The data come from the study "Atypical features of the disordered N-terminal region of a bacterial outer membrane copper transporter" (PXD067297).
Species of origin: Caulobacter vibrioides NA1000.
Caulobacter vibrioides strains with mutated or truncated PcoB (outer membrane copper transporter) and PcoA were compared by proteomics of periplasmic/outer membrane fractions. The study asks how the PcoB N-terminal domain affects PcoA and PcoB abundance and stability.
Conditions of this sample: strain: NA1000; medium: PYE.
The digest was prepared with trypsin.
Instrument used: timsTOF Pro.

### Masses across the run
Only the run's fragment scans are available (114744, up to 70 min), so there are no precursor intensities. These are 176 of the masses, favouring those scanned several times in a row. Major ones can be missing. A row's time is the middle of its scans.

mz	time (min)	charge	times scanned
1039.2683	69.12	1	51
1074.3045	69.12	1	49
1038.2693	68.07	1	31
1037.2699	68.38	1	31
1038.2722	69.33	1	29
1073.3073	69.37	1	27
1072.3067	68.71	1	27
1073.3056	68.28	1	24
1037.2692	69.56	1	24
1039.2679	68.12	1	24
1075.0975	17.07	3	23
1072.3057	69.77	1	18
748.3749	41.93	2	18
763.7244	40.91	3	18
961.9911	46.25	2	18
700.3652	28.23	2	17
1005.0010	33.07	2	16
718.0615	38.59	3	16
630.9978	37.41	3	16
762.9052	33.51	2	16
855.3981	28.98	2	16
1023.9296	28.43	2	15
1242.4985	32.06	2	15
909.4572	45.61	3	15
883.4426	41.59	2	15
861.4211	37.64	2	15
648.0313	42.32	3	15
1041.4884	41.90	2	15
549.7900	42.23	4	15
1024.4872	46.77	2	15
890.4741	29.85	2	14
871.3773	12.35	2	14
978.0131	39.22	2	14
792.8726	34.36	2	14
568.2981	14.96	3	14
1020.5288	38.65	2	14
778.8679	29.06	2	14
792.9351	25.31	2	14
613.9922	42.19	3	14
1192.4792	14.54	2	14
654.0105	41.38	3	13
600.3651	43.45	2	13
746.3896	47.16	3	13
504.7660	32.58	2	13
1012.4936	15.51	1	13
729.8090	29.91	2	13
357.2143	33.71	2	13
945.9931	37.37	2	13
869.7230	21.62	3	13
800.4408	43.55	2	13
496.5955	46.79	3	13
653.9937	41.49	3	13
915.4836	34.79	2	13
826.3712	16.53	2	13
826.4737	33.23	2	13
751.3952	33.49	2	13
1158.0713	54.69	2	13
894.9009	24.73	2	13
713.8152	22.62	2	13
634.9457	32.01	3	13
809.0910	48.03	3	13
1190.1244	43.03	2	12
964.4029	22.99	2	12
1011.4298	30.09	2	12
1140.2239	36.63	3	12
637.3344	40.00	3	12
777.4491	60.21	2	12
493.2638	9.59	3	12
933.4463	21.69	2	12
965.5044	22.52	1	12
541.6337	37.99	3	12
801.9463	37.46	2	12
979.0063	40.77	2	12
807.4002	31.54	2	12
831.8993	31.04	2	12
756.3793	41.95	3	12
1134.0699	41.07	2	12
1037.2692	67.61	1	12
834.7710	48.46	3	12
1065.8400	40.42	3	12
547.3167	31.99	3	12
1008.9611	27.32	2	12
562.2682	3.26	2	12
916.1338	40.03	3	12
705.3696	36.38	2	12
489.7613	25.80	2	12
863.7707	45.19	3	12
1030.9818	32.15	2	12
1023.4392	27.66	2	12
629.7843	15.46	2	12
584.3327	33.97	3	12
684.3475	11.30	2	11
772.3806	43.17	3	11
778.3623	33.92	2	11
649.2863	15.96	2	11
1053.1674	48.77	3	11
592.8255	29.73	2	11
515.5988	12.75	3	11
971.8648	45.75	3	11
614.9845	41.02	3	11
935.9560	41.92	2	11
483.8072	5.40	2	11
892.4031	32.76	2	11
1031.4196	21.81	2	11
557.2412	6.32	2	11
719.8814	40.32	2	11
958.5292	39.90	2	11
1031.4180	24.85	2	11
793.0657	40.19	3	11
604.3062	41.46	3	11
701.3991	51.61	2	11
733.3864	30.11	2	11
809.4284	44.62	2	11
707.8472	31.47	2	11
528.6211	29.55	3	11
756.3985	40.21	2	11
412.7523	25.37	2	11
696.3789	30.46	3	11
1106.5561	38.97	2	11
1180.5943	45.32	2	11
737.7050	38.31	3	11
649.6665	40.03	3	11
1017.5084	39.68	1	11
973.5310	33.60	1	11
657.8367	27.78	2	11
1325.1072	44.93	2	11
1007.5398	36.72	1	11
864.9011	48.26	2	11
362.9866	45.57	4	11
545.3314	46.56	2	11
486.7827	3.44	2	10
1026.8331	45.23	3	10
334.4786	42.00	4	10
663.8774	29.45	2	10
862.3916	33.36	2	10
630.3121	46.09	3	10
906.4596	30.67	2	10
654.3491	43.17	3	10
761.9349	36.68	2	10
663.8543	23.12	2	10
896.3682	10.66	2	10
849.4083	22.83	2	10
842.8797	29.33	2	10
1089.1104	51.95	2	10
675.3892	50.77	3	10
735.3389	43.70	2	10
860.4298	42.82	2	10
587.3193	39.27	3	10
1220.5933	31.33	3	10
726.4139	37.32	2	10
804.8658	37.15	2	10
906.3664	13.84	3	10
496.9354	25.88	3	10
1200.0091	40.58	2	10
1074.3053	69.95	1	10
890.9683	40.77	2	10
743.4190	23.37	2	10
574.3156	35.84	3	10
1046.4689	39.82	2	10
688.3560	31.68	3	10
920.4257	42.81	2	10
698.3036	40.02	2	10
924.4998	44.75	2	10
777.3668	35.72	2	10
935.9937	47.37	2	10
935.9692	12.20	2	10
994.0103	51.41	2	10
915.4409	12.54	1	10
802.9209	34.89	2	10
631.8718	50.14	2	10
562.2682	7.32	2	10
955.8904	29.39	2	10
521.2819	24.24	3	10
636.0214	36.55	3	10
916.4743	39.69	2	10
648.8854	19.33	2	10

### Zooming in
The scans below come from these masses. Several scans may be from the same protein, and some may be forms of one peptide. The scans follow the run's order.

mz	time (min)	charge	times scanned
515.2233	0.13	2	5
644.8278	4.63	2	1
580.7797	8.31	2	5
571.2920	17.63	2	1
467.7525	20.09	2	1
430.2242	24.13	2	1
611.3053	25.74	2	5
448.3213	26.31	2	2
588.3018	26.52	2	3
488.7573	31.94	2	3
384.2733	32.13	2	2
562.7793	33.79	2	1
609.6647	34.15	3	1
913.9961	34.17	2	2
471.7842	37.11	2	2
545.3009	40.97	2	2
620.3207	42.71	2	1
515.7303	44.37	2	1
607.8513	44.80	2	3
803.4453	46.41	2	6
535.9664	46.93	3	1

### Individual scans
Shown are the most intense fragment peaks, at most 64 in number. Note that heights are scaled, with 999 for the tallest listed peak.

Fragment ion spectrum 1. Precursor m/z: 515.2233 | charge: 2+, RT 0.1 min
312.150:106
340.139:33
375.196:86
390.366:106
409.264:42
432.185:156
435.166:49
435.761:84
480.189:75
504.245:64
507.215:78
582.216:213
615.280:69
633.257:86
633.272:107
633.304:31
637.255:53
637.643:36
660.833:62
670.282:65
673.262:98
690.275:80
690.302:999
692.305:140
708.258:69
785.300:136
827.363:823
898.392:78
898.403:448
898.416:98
Labelled peaks: {"375.196": "y3 +EAR", "504.245": "y4 +E", "633.272": "y5 +E", "690.302": "y6 +G", "827.363": "y7 +H", "898.403": "y8 +A", "340.139": "b3 +MAH", "615.280": "y5-H2O", "312.150": "a3"}
What it could be: {"MAHGEEEAR": "99%"}

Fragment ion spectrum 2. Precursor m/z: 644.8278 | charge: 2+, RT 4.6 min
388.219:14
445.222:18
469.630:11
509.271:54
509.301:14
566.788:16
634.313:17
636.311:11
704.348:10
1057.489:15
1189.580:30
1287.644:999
Labelled peaks: {"634.313": "y5", "509.271": "y9^2", "566.788": "y10^2 +D", "1189.580": "y11 +G", "636.311": "p-NH3^2"}
What it could be: {"VGDPTGKDESRK": "90%"}

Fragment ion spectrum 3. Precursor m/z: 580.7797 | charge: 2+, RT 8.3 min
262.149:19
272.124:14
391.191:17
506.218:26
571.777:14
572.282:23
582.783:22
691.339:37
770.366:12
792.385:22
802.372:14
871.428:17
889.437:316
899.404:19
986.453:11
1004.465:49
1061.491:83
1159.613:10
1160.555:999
Labelled peaks: {"262.149": "y2 +SR", "391.191": "y3 +E", "506.218": "y4 +D", "691.339": "y6 +GK", "792.385": "y7 +T", "889.437": "y8 +P", "1004.465": "y9 +D", "1061.491": "y10 +G", "272.124": "b3 +VGD", "770.366": "b8", "899.404": "b9 +E", "986.453": "b10 +S", "871.428": "y8-H2O", "571.777": "p-H2O^2", "1160.555": "p"}
What it could be: {"VGDPTGKDESR": "99%"}

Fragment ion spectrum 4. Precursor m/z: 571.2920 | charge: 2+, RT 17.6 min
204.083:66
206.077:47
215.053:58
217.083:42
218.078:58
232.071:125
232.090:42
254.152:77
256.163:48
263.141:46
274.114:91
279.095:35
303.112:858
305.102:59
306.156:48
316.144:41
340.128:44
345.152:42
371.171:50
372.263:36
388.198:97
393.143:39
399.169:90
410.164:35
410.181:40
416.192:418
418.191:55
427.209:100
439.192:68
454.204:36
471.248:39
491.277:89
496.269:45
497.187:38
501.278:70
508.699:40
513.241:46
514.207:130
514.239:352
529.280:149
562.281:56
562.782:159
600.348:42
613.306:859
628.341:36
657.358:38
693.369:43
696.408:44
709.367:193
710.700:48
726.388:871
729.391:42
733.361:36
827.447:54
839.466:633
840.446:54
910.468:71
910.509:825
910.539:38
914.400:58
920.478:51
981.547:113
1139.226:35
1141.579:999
Labelled peaks: {"427.209": "y3 +HDR", "514.239": "y4 +S", "613.306": "y5 +V", "726.388": "y6 +I", "839.466": "y7 +L", "910.509": "y8 +A", "981.547": "y9 +A", "491.277": "y9^2", "232.071": "b2 +C[Carbamidomethyl]A", "303.112": "b3 +A", "416.192": "b4 +L", "529.280": "b5 +I", "628.341": "b6 +V", "410.181": "y3-NH3", "709.367": "y6-NH3", "204.083": "a2", "388.198": "a4", "562.281": "p-H2O^2", "562.782": "p-NH3^2", "1141.579": "p", "340.128": "SHD internal", "439.192": "VSHD internal"}
What it could be: {"C[Carbamidomethyl]AALIVSHDR": "99%"}

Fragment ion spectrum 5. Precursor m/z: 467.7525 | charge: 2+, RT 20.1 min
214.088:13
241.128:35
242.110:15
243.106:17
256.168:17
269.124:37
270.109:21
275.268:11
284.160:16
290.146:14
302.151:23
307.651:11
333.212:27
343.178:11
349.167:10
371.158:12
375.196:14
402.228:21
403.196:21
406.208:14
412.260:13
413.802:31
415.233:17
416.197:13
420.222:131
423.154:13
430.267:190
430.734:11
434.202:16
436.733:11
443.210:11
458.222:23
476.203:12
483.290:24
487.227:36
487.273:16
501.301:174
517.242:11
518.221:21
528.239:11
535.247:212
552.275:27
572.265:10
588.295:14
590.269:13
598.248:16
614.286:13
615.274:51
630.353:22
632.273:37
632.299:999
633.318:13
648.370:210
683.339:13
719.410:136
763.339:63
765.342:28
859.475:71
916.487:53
Labelled peaks: {"333.212": "y3 +VSK", "430.267": "y4 +P", "501.301": "y5 +A", "648.370": "y6 +F", "719.410": "y7 +A", "434.202": "b5", "483.290": "y5-H2O", "630.353": "y6-H2O", "269.124": "b4-H2O", "487.227": "b6-H2O", "406.208": "a5", "284.160": "PVS internal", "290.146": "AFA internal", "415.233": "FAPV internal"}
What it could be: {"GGTAFAPVSK": "99%"}

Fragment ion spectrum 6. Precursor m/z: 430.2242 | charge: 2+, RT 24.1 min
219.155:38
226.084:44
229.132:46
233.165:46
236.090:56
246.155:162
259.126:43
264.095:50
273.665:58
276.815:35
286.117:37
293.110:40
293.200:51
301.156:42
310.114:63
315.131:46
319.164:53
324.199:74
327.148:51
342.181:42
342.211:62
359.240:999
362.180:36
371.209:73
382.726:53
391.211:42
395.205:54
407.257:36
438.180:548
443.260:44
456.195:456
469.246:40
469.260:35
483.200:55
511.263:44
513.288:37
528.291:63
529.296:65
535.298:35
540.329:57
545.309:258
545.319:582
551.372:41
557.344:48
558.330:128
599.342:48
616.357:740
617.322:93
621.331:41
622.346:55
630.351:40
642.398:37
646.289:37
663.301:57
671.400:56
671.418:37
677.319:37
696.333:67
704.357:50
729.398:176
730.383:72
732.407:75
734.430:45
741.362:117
Labelled peaks: {"246.155": "y2 +AR", "359.240": "y3 +L", "545.319": "y4 +W", "616.357": "y5 +A", "315.131": "b3 +ENA", "229.132": "y2-NH3", "342.211": "y3-NH3", "528.291": "y4-NH3", "226.084": "b2-H2O", "483.200": "b4-H2O", "371.209": "AWL internal"}
What it could be: {"ENAWLAR": "95%"}

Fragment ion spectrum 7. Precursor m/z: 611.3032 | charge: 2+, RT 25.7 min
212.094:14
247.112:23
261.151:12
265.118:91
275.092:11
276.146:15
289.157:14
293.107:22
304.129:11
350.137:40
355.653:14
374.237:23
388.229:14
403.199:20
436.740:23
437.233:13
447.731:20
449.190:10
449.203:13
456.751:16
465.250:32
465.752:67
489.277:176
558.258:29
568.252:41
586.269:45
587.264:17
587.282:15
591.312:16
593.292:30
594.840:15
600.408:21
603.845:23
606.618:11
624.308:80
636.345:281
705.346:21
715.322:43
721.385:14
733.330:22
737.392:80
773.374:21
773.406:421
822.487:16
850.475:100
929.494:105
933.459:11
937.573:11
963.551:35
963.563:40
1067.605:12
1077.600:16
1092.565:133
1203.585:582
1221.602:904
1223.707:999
Labelled peaks: {"289.157": "y2 +NR", "388.229": "y3 +V", "489.277": "y4 +T", "636.345": "y5 +F", "773.406": "y6 +H", "436.740": "y7^2 +V", "929.494": "y8 +G", "465.250": "y8^2", "1092.565": "y9 +Y", "350.137": "b3 +EYG", "449.203": "b4 +V", "586.269": "b5 +H", "733.330": "b6 +F", "568.252": "b5-H2O", "715.322": "b6-H2O", "265.118": "a2", "1221.602": "p"}
What it could be: {"EYGVHFTVNR": "99%"}

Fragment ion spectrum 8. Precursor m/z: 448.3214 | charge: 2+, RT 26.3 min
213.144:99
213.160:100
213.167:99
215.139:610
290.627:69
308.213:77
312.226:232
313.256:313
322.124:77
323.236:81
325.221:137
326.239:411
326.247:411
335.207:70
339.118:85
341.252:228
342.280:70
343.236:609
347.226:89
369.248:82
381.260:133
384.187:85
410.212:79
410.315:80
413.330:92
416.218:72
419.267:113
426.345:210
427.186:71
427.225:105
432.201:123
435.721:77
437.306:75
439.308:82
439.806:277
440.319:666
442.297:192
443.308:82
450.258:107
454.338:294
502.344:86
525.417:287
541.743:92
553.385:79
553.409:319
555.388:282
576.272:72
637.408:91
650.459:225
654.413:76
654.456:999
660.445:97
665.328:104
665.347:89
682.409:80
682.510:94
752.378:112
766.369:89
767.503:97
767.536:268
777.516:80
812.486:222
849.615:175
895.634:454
Labelled peaks: {"215.139": "y2 +PV", "343.236": "y3 +K", "442.297": "y4 +V", "555.388": "y5 +L", "654.456": "y6 +V", "767.536": "y7 +I", "341.252": "b3 +KIV", "454.338": "b4 +L", "553.409": "b5 +V", "325.221": "y3-H2O", "213.144": "y4-NH3^2", "437.306": "b4-NH3", "313.256": "a3", "426.345": "a4", "439.308": "p-H2O^2", "439.806": "p-NH3^2", "895.634": "p", "213.160": "IV internal", "312.226": "VLV internal", "326.247": "IVL internal"}
What it could be: {"KIVLVKPV": "99%"}

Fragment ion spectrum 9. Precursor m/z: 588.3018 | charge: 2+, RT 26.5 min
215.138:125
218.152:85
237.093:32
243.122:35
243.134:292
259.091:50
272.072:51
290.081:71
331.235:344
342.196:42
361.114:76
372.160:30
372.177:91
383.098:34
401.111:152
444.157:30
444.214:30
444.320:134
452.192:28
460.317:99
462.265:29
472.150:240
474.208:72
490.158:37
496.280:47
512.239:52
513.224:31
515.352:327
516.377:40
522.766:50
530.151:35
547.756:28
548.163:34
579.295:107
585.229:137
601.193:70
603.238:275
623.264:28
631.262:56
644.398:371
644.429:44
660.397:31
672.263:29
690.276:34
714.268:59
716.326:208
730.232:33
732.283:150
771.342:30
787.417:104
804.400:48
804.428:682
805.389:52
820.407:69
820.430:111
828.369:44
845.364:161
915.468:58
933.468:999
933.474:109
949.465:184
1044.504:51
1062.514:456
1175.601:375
Labelled peaks: {"218.152": "y2 +AK", "331.235": "y3 +I", "444.320": "y4 +L", "515.352": "y5 +A", "644.398": "y6 +E", "804.428": "y7 +C[Carbamidomethyl]", "933.474": "y8 +E", "1062.514": "y9 +E", "243.134": "b2 +LE", "372.177": "b3 +E", "732.283": "b6 +C[Carbamidomethyl]EA", "845.364": "b7 +L", "915.468": "y8-H2O", "1044.504": "y9-H2O", "714.268": "b6-H2O", "215.138": "a2", "579.295": "p-H2O^2", "1175.601": "p", "259.091": "EE internal", "272.072": "EC[Carbamidomethyl]-H2O internal", "290.081": "EC[Carbamidomethyl] internal", "490.158": "EC[Carbamidomethyl]EA internal", "548.163": "EEC[Carbamidomethyl]E internal"}
What it could be: {"LEEC[Carbamidomethyl]EALIAK": "99%"}

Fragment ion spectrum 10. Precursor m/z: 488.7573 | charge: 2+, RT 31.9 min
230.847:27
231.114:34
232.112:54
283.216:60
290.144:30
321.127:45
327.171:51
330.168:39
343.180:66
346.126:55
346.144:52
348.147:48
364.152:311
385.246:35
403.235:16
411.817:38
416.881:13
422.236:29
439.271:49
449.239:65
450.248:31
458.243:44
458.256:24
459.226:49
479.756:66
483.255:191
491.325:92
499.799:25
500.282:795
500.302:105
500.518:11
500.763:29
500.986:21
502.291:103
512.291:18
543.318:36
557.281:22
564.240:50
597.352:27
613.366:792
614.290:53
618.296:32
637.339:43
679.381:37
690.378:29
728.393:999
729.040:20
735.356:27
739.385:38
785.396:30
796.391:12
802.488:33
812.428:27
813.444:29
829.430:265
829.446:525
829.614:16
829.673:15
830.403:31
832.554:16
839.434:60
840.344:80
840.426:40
Labelled peaks: {"290.144": "y2 +DR", "403.235": "y3 +L", "500.282": "y4 +P", "613.366": "y5 +L", "728.393": "y6 +D", "829.446": "y7 +T", "364.152": "b3 +FTD", "483.255": "y4-NH3", "812.428": "y7-NH3", "231.114": "b2-H2O", "346.144": "b3-H2O", "459.226": "b4-H2O", "479.756": "p-H2O^2", "330.168": "TDL internal"}
What it could be: {"FTDLPLDR": "99%"}

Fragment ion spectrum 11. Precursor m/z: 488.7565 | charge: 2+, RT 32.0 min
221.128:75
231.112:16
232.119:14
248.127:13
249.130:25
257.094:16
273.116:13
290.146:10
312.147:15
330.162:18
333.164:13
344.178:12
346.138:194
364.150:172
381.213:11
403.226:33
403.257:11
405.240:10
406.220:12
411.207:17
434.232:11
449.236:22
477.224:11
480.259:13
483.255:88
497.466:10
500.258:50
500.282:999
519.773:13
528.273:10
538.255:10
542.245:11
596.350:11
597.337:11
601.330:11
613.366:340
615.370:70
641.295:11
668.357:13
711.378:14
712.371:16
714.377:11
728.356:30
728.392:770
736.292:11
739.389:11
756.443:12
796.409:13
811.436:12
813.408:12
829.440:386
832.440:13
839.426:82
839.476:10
Same precursor as scan 10 and at about the same time. Recurring here: scan 10's b3, y2, y3, y4, y5, y6 and y7.
Labelled peaks: {"290.146": "y2 +DR", "403.226": "y3 +L", "500.282": "y4 +P", "613.366": "y5 +L", "728.392": "y6 +D", "829.440": "y7 +T", "364.150": "b3 +FTD", "273.116": "y2-NH3", "483.255": "y4-NH3", "811.436": "y7-H2O", "406.220": "y7-H2O^2", "231.112": "b2-H2O", "346.138": "b3-H2O", "221.128": "a2"}
What it could be: {"FTDLPLDR": "99%"}

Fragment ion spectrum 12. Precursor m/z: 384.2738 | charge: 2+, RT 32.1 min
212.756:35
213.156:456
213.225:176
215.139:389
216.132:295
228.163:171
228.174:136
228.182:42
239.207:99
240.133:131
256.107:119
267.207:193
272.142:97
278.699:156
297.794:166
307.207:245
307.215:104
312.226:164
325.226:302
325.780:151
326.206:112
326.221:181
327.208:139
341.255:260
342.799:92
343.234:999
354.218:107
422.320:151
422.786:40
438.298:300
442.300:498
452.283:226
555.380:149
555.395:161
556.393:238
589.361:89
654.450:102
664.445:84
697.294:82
Relative to scan 8, the neutral mass is about 128.10 Da lighter. Shared peaks include scan 8's y2, y3, y4, y5 and y6. Shifted by that mass: that scan's b3 to 213.156 (b2 here).
Labelled peaks: {"215.139": "y2 +PV", "343.234": "y3 +K", "442.300": "y4 +V", "555.380": "y5 +L", "654.450": "y6 +V", "213.156": "b2 +IV", "326.206": "y3-NH3", "312.226": "VLV internal", "341.255": "LVK internal"}
What it could be: {"IVLVKPV": "99%"}

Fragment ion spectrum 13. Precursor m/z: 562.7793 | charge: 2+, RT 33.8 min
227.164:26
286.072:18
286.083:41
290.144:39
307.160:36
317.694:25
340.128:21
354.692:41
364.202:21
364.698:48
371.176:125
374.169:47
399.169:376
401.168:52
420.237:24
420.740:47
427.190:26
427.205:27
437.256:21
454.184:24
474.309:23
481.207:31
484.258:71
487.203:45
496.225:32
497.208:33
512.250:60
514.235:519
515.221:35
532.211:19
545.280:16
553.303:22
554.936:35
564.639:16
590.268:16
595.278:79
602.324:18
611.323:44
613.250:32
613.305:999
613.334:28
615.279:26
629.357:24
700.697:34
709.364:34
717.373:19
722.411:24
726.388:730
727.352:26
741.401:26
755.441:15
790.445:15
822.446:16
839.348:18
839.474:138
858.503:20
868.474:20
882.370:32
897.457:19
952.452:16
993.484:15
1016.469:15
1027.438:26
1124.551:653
Compared with scan 4, this peptide measures about 17.03 Da lighter. Shared peaks include scan 4's y3, y4, y5, y6 and y7. Shifted by that mass: scan 4's b3 to 286.083, b4 to 399.169, b5 to 512.250, b6 to 611.323.
Labelled peaks: {"290.144": "y2 +DR", "427.205": "y3 +H", "514.235": "y4 +S", "613.305": "y5 +V", "307.160": "y5^2", "726.388": "y6 +I", "839.474": "y7 +L", "420.237": "y7^2", "286.083": "b3 +C[Pyro-carbamidomethyl]AA", "399.169": "b4 +L", "512.250": "b5 +I", "611.323": "b6 +V", "496.225": "y4-H2O", "497.208": "y4-NH3", "709.364": "y6-NH3", "354.692": "y6-H2O^2", "822.446": "y7-NH3", "371.176": "a4", "484.258": "a5", "1124.551": "p"}
What it could be: {"C[Pyro-carbamidomethyl]AALIVSHDR": "70%"}

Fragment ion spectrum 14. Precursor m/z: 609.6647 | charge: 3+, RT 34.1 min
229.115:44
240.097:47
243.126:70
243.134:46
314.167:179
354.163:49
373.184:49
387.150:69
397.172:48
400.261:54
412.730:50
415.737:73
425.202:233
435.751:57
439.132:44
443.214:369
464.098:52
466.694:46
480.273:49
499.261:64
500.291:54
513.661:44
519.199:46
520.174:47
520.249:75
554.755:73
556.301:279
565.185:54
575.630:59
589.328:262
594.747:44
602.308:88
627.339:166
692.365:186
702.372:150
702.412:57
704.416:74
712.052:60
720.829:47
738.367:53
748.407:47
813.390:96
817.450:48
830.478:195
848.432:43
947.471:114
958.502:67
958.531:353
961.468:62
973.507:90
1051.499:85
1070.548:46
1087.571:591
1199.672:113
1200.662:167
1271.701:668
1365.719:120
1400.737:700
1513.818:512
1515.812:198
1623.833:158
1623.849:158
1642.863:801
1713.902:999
Labelled peaks: {"589.328": "y5", "702.412": "y6 +I", "830.478": "y7 +Q", "415.737": "y7^2", "958.531": "y9 +GA", "1087.571": "y10 +E", "1200.662": "y11 +L", "1271.701": "y12 +A", "1400.737": "y13 +E", "1513.818": "y14 +L", "1642.863": "y15 +E", "1713.902": "y16 +A", "314.167": "b3 +IAE", "556.301": "b5 +LE", "627.339": "b6 +A", "1070.548": "y10-NH3", "692.365": "y13-NH3^2", "748.407": "y14-H2O^2", "848.432": "y16-H2O^2", "243.134": "EL internal", "443.214": "AELE internal"}
What it could be: {"IAELEALEGAQINEAKK": "99%"}

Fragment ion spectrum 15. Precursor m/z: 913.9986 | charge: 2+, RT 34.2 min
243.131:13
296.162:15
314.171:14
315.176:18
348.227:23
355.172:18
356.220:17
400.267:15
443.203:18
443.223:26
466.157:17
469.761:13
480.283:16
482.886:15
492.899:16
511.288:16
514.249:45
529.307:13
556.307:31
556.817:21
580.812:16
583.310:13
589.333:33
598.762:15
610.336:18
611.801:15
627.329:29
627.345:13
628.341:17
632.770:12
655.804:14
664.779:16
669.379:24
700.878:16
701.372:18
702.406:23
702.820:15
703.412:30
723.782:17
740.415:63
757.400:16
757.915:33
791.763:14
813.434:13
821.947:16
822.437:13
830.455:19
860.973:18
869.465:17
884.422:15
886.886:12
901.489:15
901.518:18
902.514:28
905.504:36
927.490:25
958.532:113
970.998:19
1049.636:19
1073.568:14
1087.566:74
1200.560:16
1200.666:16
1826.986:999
The same neutral mass as scan 14, in a different charge state and at about the same time. Shared peaks include that scan's b3, b5, b6, y5, y6, y9, y10 and y11.
Labelled peaks: {"589.333": "y5", "702.406": "y6 +I", "901.518": "y8 +AQ", "958.532": "y9 +G", "1087.566": "y10 +E", "1200.666": "y11 +L", "700.878": "y13^2 +EA", "757.400": "y14^2 +L", "821.947": "y15^2 +E", "314.171": "b3 +IAE", "556.307": "b5 +LE", "627.329": "b6 +A", "740.415": "b7 +L", "869.465": "b8 +E", "813.434": "y7-NH3", "627.345": "y12-H2O^2", "296.162": "b3-H2O", "1826.986": "p", "443.223": "NEAK internal"}
What it could be: {"IAELEALEGAQINEAKK": "99%"}

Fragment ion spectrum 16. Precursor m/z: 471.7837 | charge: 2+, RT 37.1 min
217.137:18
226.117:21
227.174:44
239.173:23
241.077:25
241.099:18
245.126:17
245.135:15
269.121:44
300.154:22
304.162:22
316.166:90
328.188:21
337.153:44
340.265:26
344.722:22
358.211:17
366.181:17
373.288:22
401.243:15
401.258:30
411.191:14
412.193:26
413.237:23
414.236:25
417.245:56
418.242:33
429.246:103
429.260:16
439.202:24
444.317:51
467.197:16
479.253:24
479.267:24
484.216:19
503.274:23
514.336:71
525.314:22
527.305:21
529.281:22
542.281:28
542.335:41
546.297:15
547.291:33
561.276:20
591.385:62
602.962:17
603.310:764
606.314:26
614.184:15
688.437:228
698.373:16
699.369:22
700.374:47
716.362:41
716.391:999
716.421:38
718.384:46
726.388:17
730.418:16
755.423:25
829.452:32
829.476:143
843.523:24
Labelled peaks: {"304.162": "y2 +ER", "417.245": "y3 +L", "546.297": "y4 +E", "603.310": "y5 +G", "716.391": "y6 +L", "829.476": "y7 +L", "227.174": "b2 +LL", "340.265": "b3 +L", "698.373": "y6-H2O", "699.369": "y6-NH3", "300.154": "LGE internal", "413.237": "LLGE internal"}
What it could be: {"LLLGELER": "99%"}

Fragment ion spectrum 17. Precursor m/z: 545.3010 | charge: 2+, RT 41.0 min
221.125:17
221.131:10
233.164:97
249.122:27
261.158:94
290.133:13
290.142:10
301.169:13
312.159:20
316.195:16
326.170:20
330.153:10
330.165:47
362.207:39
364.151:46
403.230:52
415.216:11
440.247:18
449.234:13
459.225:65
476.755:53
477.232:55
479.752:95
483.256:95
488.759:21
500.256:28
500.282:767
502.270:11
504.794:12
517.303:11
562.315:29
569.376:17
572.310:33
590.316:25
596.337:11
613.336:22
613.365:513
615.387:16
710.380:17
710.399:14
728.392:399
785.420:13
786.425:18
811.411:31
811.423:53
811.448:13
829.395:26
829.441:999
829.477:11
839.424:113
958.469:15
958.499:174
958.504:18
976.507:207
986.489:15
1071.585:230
Relative to scan 10, this peptide measures about 113.09 Da heavier. Recurring here: scan 10's y2, y3, y4, y5, y6 and y7. Shifted by that mass: that scan's b3 to 477.232 (b4 here).
Labelled peaks: {"290.142": "y2 +DR", "403.230": "y3 +L", "500.282": "y4 +P", "613.365": "y5 +L", "728.392": "y6 +D", "829.441": "y7 +T", "415.216": "y7^2", "976.507": "y8 +F", "488.759": "y8^2", "261.158": "b2 +LF", "362.207": "b3 +T", "477.232": "b4 +D", "590.316": "b5 +L", "483.256": "y4-NH3", "596.337": "y5-NH3", "710.380": "y6-H2O", "811.423": "y7-H2O", "958.499": "y8-H2O", "479.752": "y8-H2O^2", "459.225": "b4-H2O", "572.310": "b5-H2O", "233.164": "a2", "249.122": "FT internal", "326.170": "DLP internal", "330.165": "TDL internal", "364.151": "FTD internal"}
What it could be: {"LFTDLPLDR": "99%"}

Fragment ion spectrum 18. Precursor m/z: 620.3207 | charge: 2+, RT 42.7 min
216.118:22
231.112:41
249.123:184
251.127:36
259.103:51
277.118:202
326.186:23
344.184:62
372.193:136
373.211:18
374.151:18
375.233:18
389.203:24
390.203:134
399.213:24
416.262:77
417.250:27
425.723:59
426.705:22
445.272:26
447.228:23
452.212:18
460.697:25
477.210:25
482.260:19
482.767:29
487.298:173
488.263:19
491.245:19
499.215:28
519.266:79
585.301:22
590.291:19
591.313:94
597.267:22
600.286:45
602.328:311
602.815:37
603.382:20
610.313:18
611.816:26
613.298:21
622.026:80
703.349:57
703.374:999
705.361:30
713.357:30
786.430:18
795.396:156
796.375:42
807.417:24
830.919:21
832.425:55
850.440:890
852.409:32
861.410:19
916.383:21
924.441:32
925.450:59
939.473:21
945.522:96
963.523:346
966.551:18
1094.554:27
Labelled peaks: {"416.262": "y3 +QLR", "487.298": "y4 +A", "602.328": "y5 +D", "703.374": "y6 +T", "850.440": "y7 +F", "425.723": "y7^2", "963.523": "y8 +L", "482.260": "y8^2", "277.118": "b2 +EF", "390.203": "b3 +L", "585.301": "y5-NH3", "832.425": "y7-H2O", "945.522": "y8-H2O", "259.103": "b2-H2O", "372.193": "b3-H2O", "519.266": "b4-H2O", "249.123": "a2"}
What it could be: {"EFLFTDAQLR": "99%"}
Likely also present: FGLEGFSESLR/2 at m/z 621.31, with y3 375.233, y5 591.313, y7 795.396, y8 924.441, y10 1094.554

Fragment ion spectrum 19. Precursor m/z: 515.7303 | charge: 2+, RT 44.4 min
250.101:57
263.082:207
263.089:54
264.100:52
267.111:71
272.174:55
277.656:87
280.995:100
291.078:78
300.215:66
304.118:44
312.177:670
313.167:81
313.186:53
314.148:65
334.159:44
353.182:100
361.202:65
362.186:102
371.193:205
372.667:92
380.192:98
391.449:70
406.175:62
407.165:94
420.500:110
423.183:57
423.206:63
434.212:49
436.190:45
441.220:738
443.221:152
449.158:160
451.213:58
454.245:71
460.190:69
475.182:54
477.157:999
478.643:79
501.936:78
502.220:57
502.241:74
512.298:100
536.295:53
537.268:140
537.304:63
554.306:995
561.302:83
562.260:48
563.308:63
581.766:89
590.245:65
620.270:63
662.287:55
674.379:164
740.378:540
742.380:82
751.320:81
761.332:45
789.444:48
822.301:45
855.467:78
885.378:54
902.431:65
Labelled peaks: {"312.177": "y2 +HR", "441.220": "y3 +E", "554.306": "y4 +L", "277.656": "y4^2", "740.378": "y5 +W", "291.078": "b2 +C[Pyro-carbamidomethyl]F", "477.157": "b3 +W", "590.245": "b4 +L", "423.206": "y3-H2O", "536.295": "y4-H2O", "537.268": "y4-NH3", "362.186": "y5-NH3^2", "263.082": "a2", "449.158": "a3", "380.192": "LEH internal"}
What it could be: {"C[Pyro-carbamidomethyl]FWLEHR": "40%"}

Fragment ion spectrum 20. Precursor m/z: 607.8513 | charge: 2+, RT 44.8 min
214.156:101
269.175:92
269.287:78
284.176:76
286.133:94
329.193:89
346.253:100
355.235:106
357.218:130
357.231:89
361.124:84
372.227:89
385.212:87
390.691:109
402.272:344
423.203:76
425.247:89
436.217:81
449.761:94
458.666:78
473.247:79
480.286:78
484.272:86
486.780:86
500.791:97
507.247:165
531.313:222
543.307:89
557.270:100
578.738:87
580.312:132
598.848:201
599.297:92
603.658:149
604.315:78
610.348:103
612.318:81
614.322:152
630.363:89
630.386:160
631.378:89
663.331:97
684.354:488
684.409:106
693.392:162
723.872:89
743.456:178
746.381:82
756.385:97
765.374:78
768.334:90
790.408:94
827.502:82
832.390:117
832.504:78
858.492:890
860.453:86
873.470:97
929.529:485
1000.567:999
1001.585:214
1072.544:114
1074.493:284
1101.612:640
Labelled peaks: {"402.272": "y4", "531.313": "y5 +E", "630.386": "y6 +V", "743.456": "y7 +L", "858.492": "y8 +D", "929.529": "y9 +A", "1000.567": "y10 +A", "500.791": "y10^2", "1101.612": "y11 +T", "357.218": "b4", "598.848": "p-H2O^2"}
What it could be: {"ITAADLVEGVVK": "99%"}

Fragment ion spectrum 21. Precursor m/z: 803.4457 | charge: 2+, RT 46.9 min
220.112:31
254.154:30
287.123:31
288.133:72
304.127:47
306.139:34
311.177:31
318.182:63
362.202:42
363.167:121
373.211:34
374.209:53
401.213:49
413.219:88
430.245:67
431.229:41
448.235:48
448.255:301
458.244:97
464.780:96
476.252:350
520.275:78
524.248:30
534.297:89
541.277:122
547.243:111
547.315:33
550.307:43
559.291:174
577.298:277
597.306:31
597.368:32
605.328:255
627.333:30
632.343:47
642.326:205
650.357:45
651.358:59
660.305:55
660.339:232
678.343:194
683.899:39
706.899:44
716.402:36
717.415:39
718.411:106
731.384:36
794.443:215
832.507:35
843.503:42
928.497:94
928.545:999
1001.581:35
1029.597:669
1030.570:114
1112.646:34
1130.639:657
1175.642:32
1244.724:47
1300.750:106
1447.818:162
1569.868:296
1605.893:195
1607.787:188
Labelled peaks: {"362.202": "y4", "534.297": "y6 +TA", "605.328": "y7 +A", "718.411": "y8 +L", "928.545": "y10 +PL", "464.780": "y10^2", "1029.597": "y11 +T", "1130.639": "y12 +T", "1300.750": "y14 +GL", "1447.818": "y15 +F", "306.139": "b3 +SAF", "363.167": "b4 +G", "476.252": "b5 +L", "577.298": "b6 +T", "678.343": "b7 +T", "1001.581": "b10 +PLL", "1112.646": "y12-H2O", "288.133": "b3-H2O", "458.244": "b5-H2O", "559.291": "b6-H2O", "660.339": "b7-H2O", "448.255": "a5", "650.357": "a7", "794.443": "p-H2O^2", "1605.893": "p", "318.182": "FGL internal", "373.211": "GLTT internal"}
What it could be: {"SAFGLTTPLLATASGAK": "99%"}

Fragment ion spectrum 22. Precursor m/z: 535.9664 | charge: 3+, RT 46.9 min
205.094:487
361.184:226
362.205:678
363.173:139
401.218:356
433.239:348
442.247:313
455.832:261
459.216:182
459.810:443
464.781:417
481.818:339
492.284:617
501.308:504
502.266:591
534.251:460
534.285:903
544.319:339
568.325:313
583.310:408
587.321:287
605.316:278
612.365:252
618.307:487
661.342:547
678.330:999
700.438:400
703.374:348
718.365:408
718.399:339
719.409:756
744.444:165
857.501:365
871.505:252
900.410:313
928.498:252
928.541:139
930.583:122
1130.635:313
The same neutral mass as scan 21, at another charge and at about the same time. The peaks in common include scan 21's b7, y4, y6, y7, y8, y10, y10^2 and y12.
Labelled peaks: {"362.205": "y4", "433.239": "y5 +A", "534.285": "y6 +T", "605.316": "y7 +A", "718.399": "y8 +L", "928.541": "y10 +PL", "464.781": "y10^2", "1130.635": "y12 +TT", "363.173": "b4", "678.330": "b7 +LTT", "587.321": "y7-H2O"}
What it could be: {"SAFGLTTPLLATASGAK": "99%"}

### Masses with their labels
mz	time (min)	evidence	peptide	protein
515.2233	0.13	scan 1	MAHGEEEAR	tyrS
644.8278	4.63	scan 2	VGDPTGKDESRK	tyrS
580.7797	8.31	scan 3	VGDPTGKDESR	tyrS
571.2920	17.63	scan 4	C[Carbamidomethyl]AALIVSHDR	uup
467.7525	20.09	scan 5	GGTAFAPVSK	uup
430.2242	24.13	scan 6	ENAWLAR	uup
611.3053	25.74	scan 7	EYGVHFTVNR	tyrS
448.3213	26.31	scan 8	KIVLVKPV	tyrS
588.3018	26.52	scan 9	LEEC[Carbamidomethyl]EALIAK	uup
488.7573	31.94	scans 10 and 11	FTDLPLDR	tyrS
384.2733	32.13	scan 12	IVLVKPV	tyrS
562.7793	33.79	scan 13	C[Pyro-carbamidomethyl]AALIVSHDR (uncertain)	uup, if the peptide is right
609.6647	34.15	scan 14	IAELEALEGAQINEAKK	tyrS
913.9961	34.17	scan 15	IAELEALEGAQINEAKK	tyrS
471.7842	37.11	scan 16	LLLGELER	uup
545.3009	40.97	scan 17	LFTDLPLDR	tyrS
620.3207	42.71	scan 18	EFLFTDAQLR	uup
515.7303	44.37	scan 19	C[Pyro-carbamidomethyl]FWLEHR (only a guess)	uup, if the peptide is right
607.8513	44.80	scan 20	ITAADLVEGVVK	tyrS
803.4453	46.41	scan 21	SAFGLTTPLLATASGAK	tyrS
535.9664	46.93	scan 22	SAFGLTTPLLATASGAK	tyrS

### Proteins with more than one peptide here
- Scans 1, 2, 3, 7, 8, 10, 11, 12, 14, 15, 17, 20, 21 and 22: 11 peptides of Tyrosine--tRNA ligase (tyrS, B8GWL9). These scans cover residues 84-95, 146-155, 223-239, 278-303, 312-320, 394-405 and 412-419 of its 419 residues.
- Scans 4, 5, 6, 9, 16 and 18: 6 peptides of ATP-binding protein Uup (uup, Q45978). These scans cover residues 168-177, 230-236, 329-336, 392-401, 505-514 and 541-550 of its 608 residues. Scans 13 and 19 may belong here too.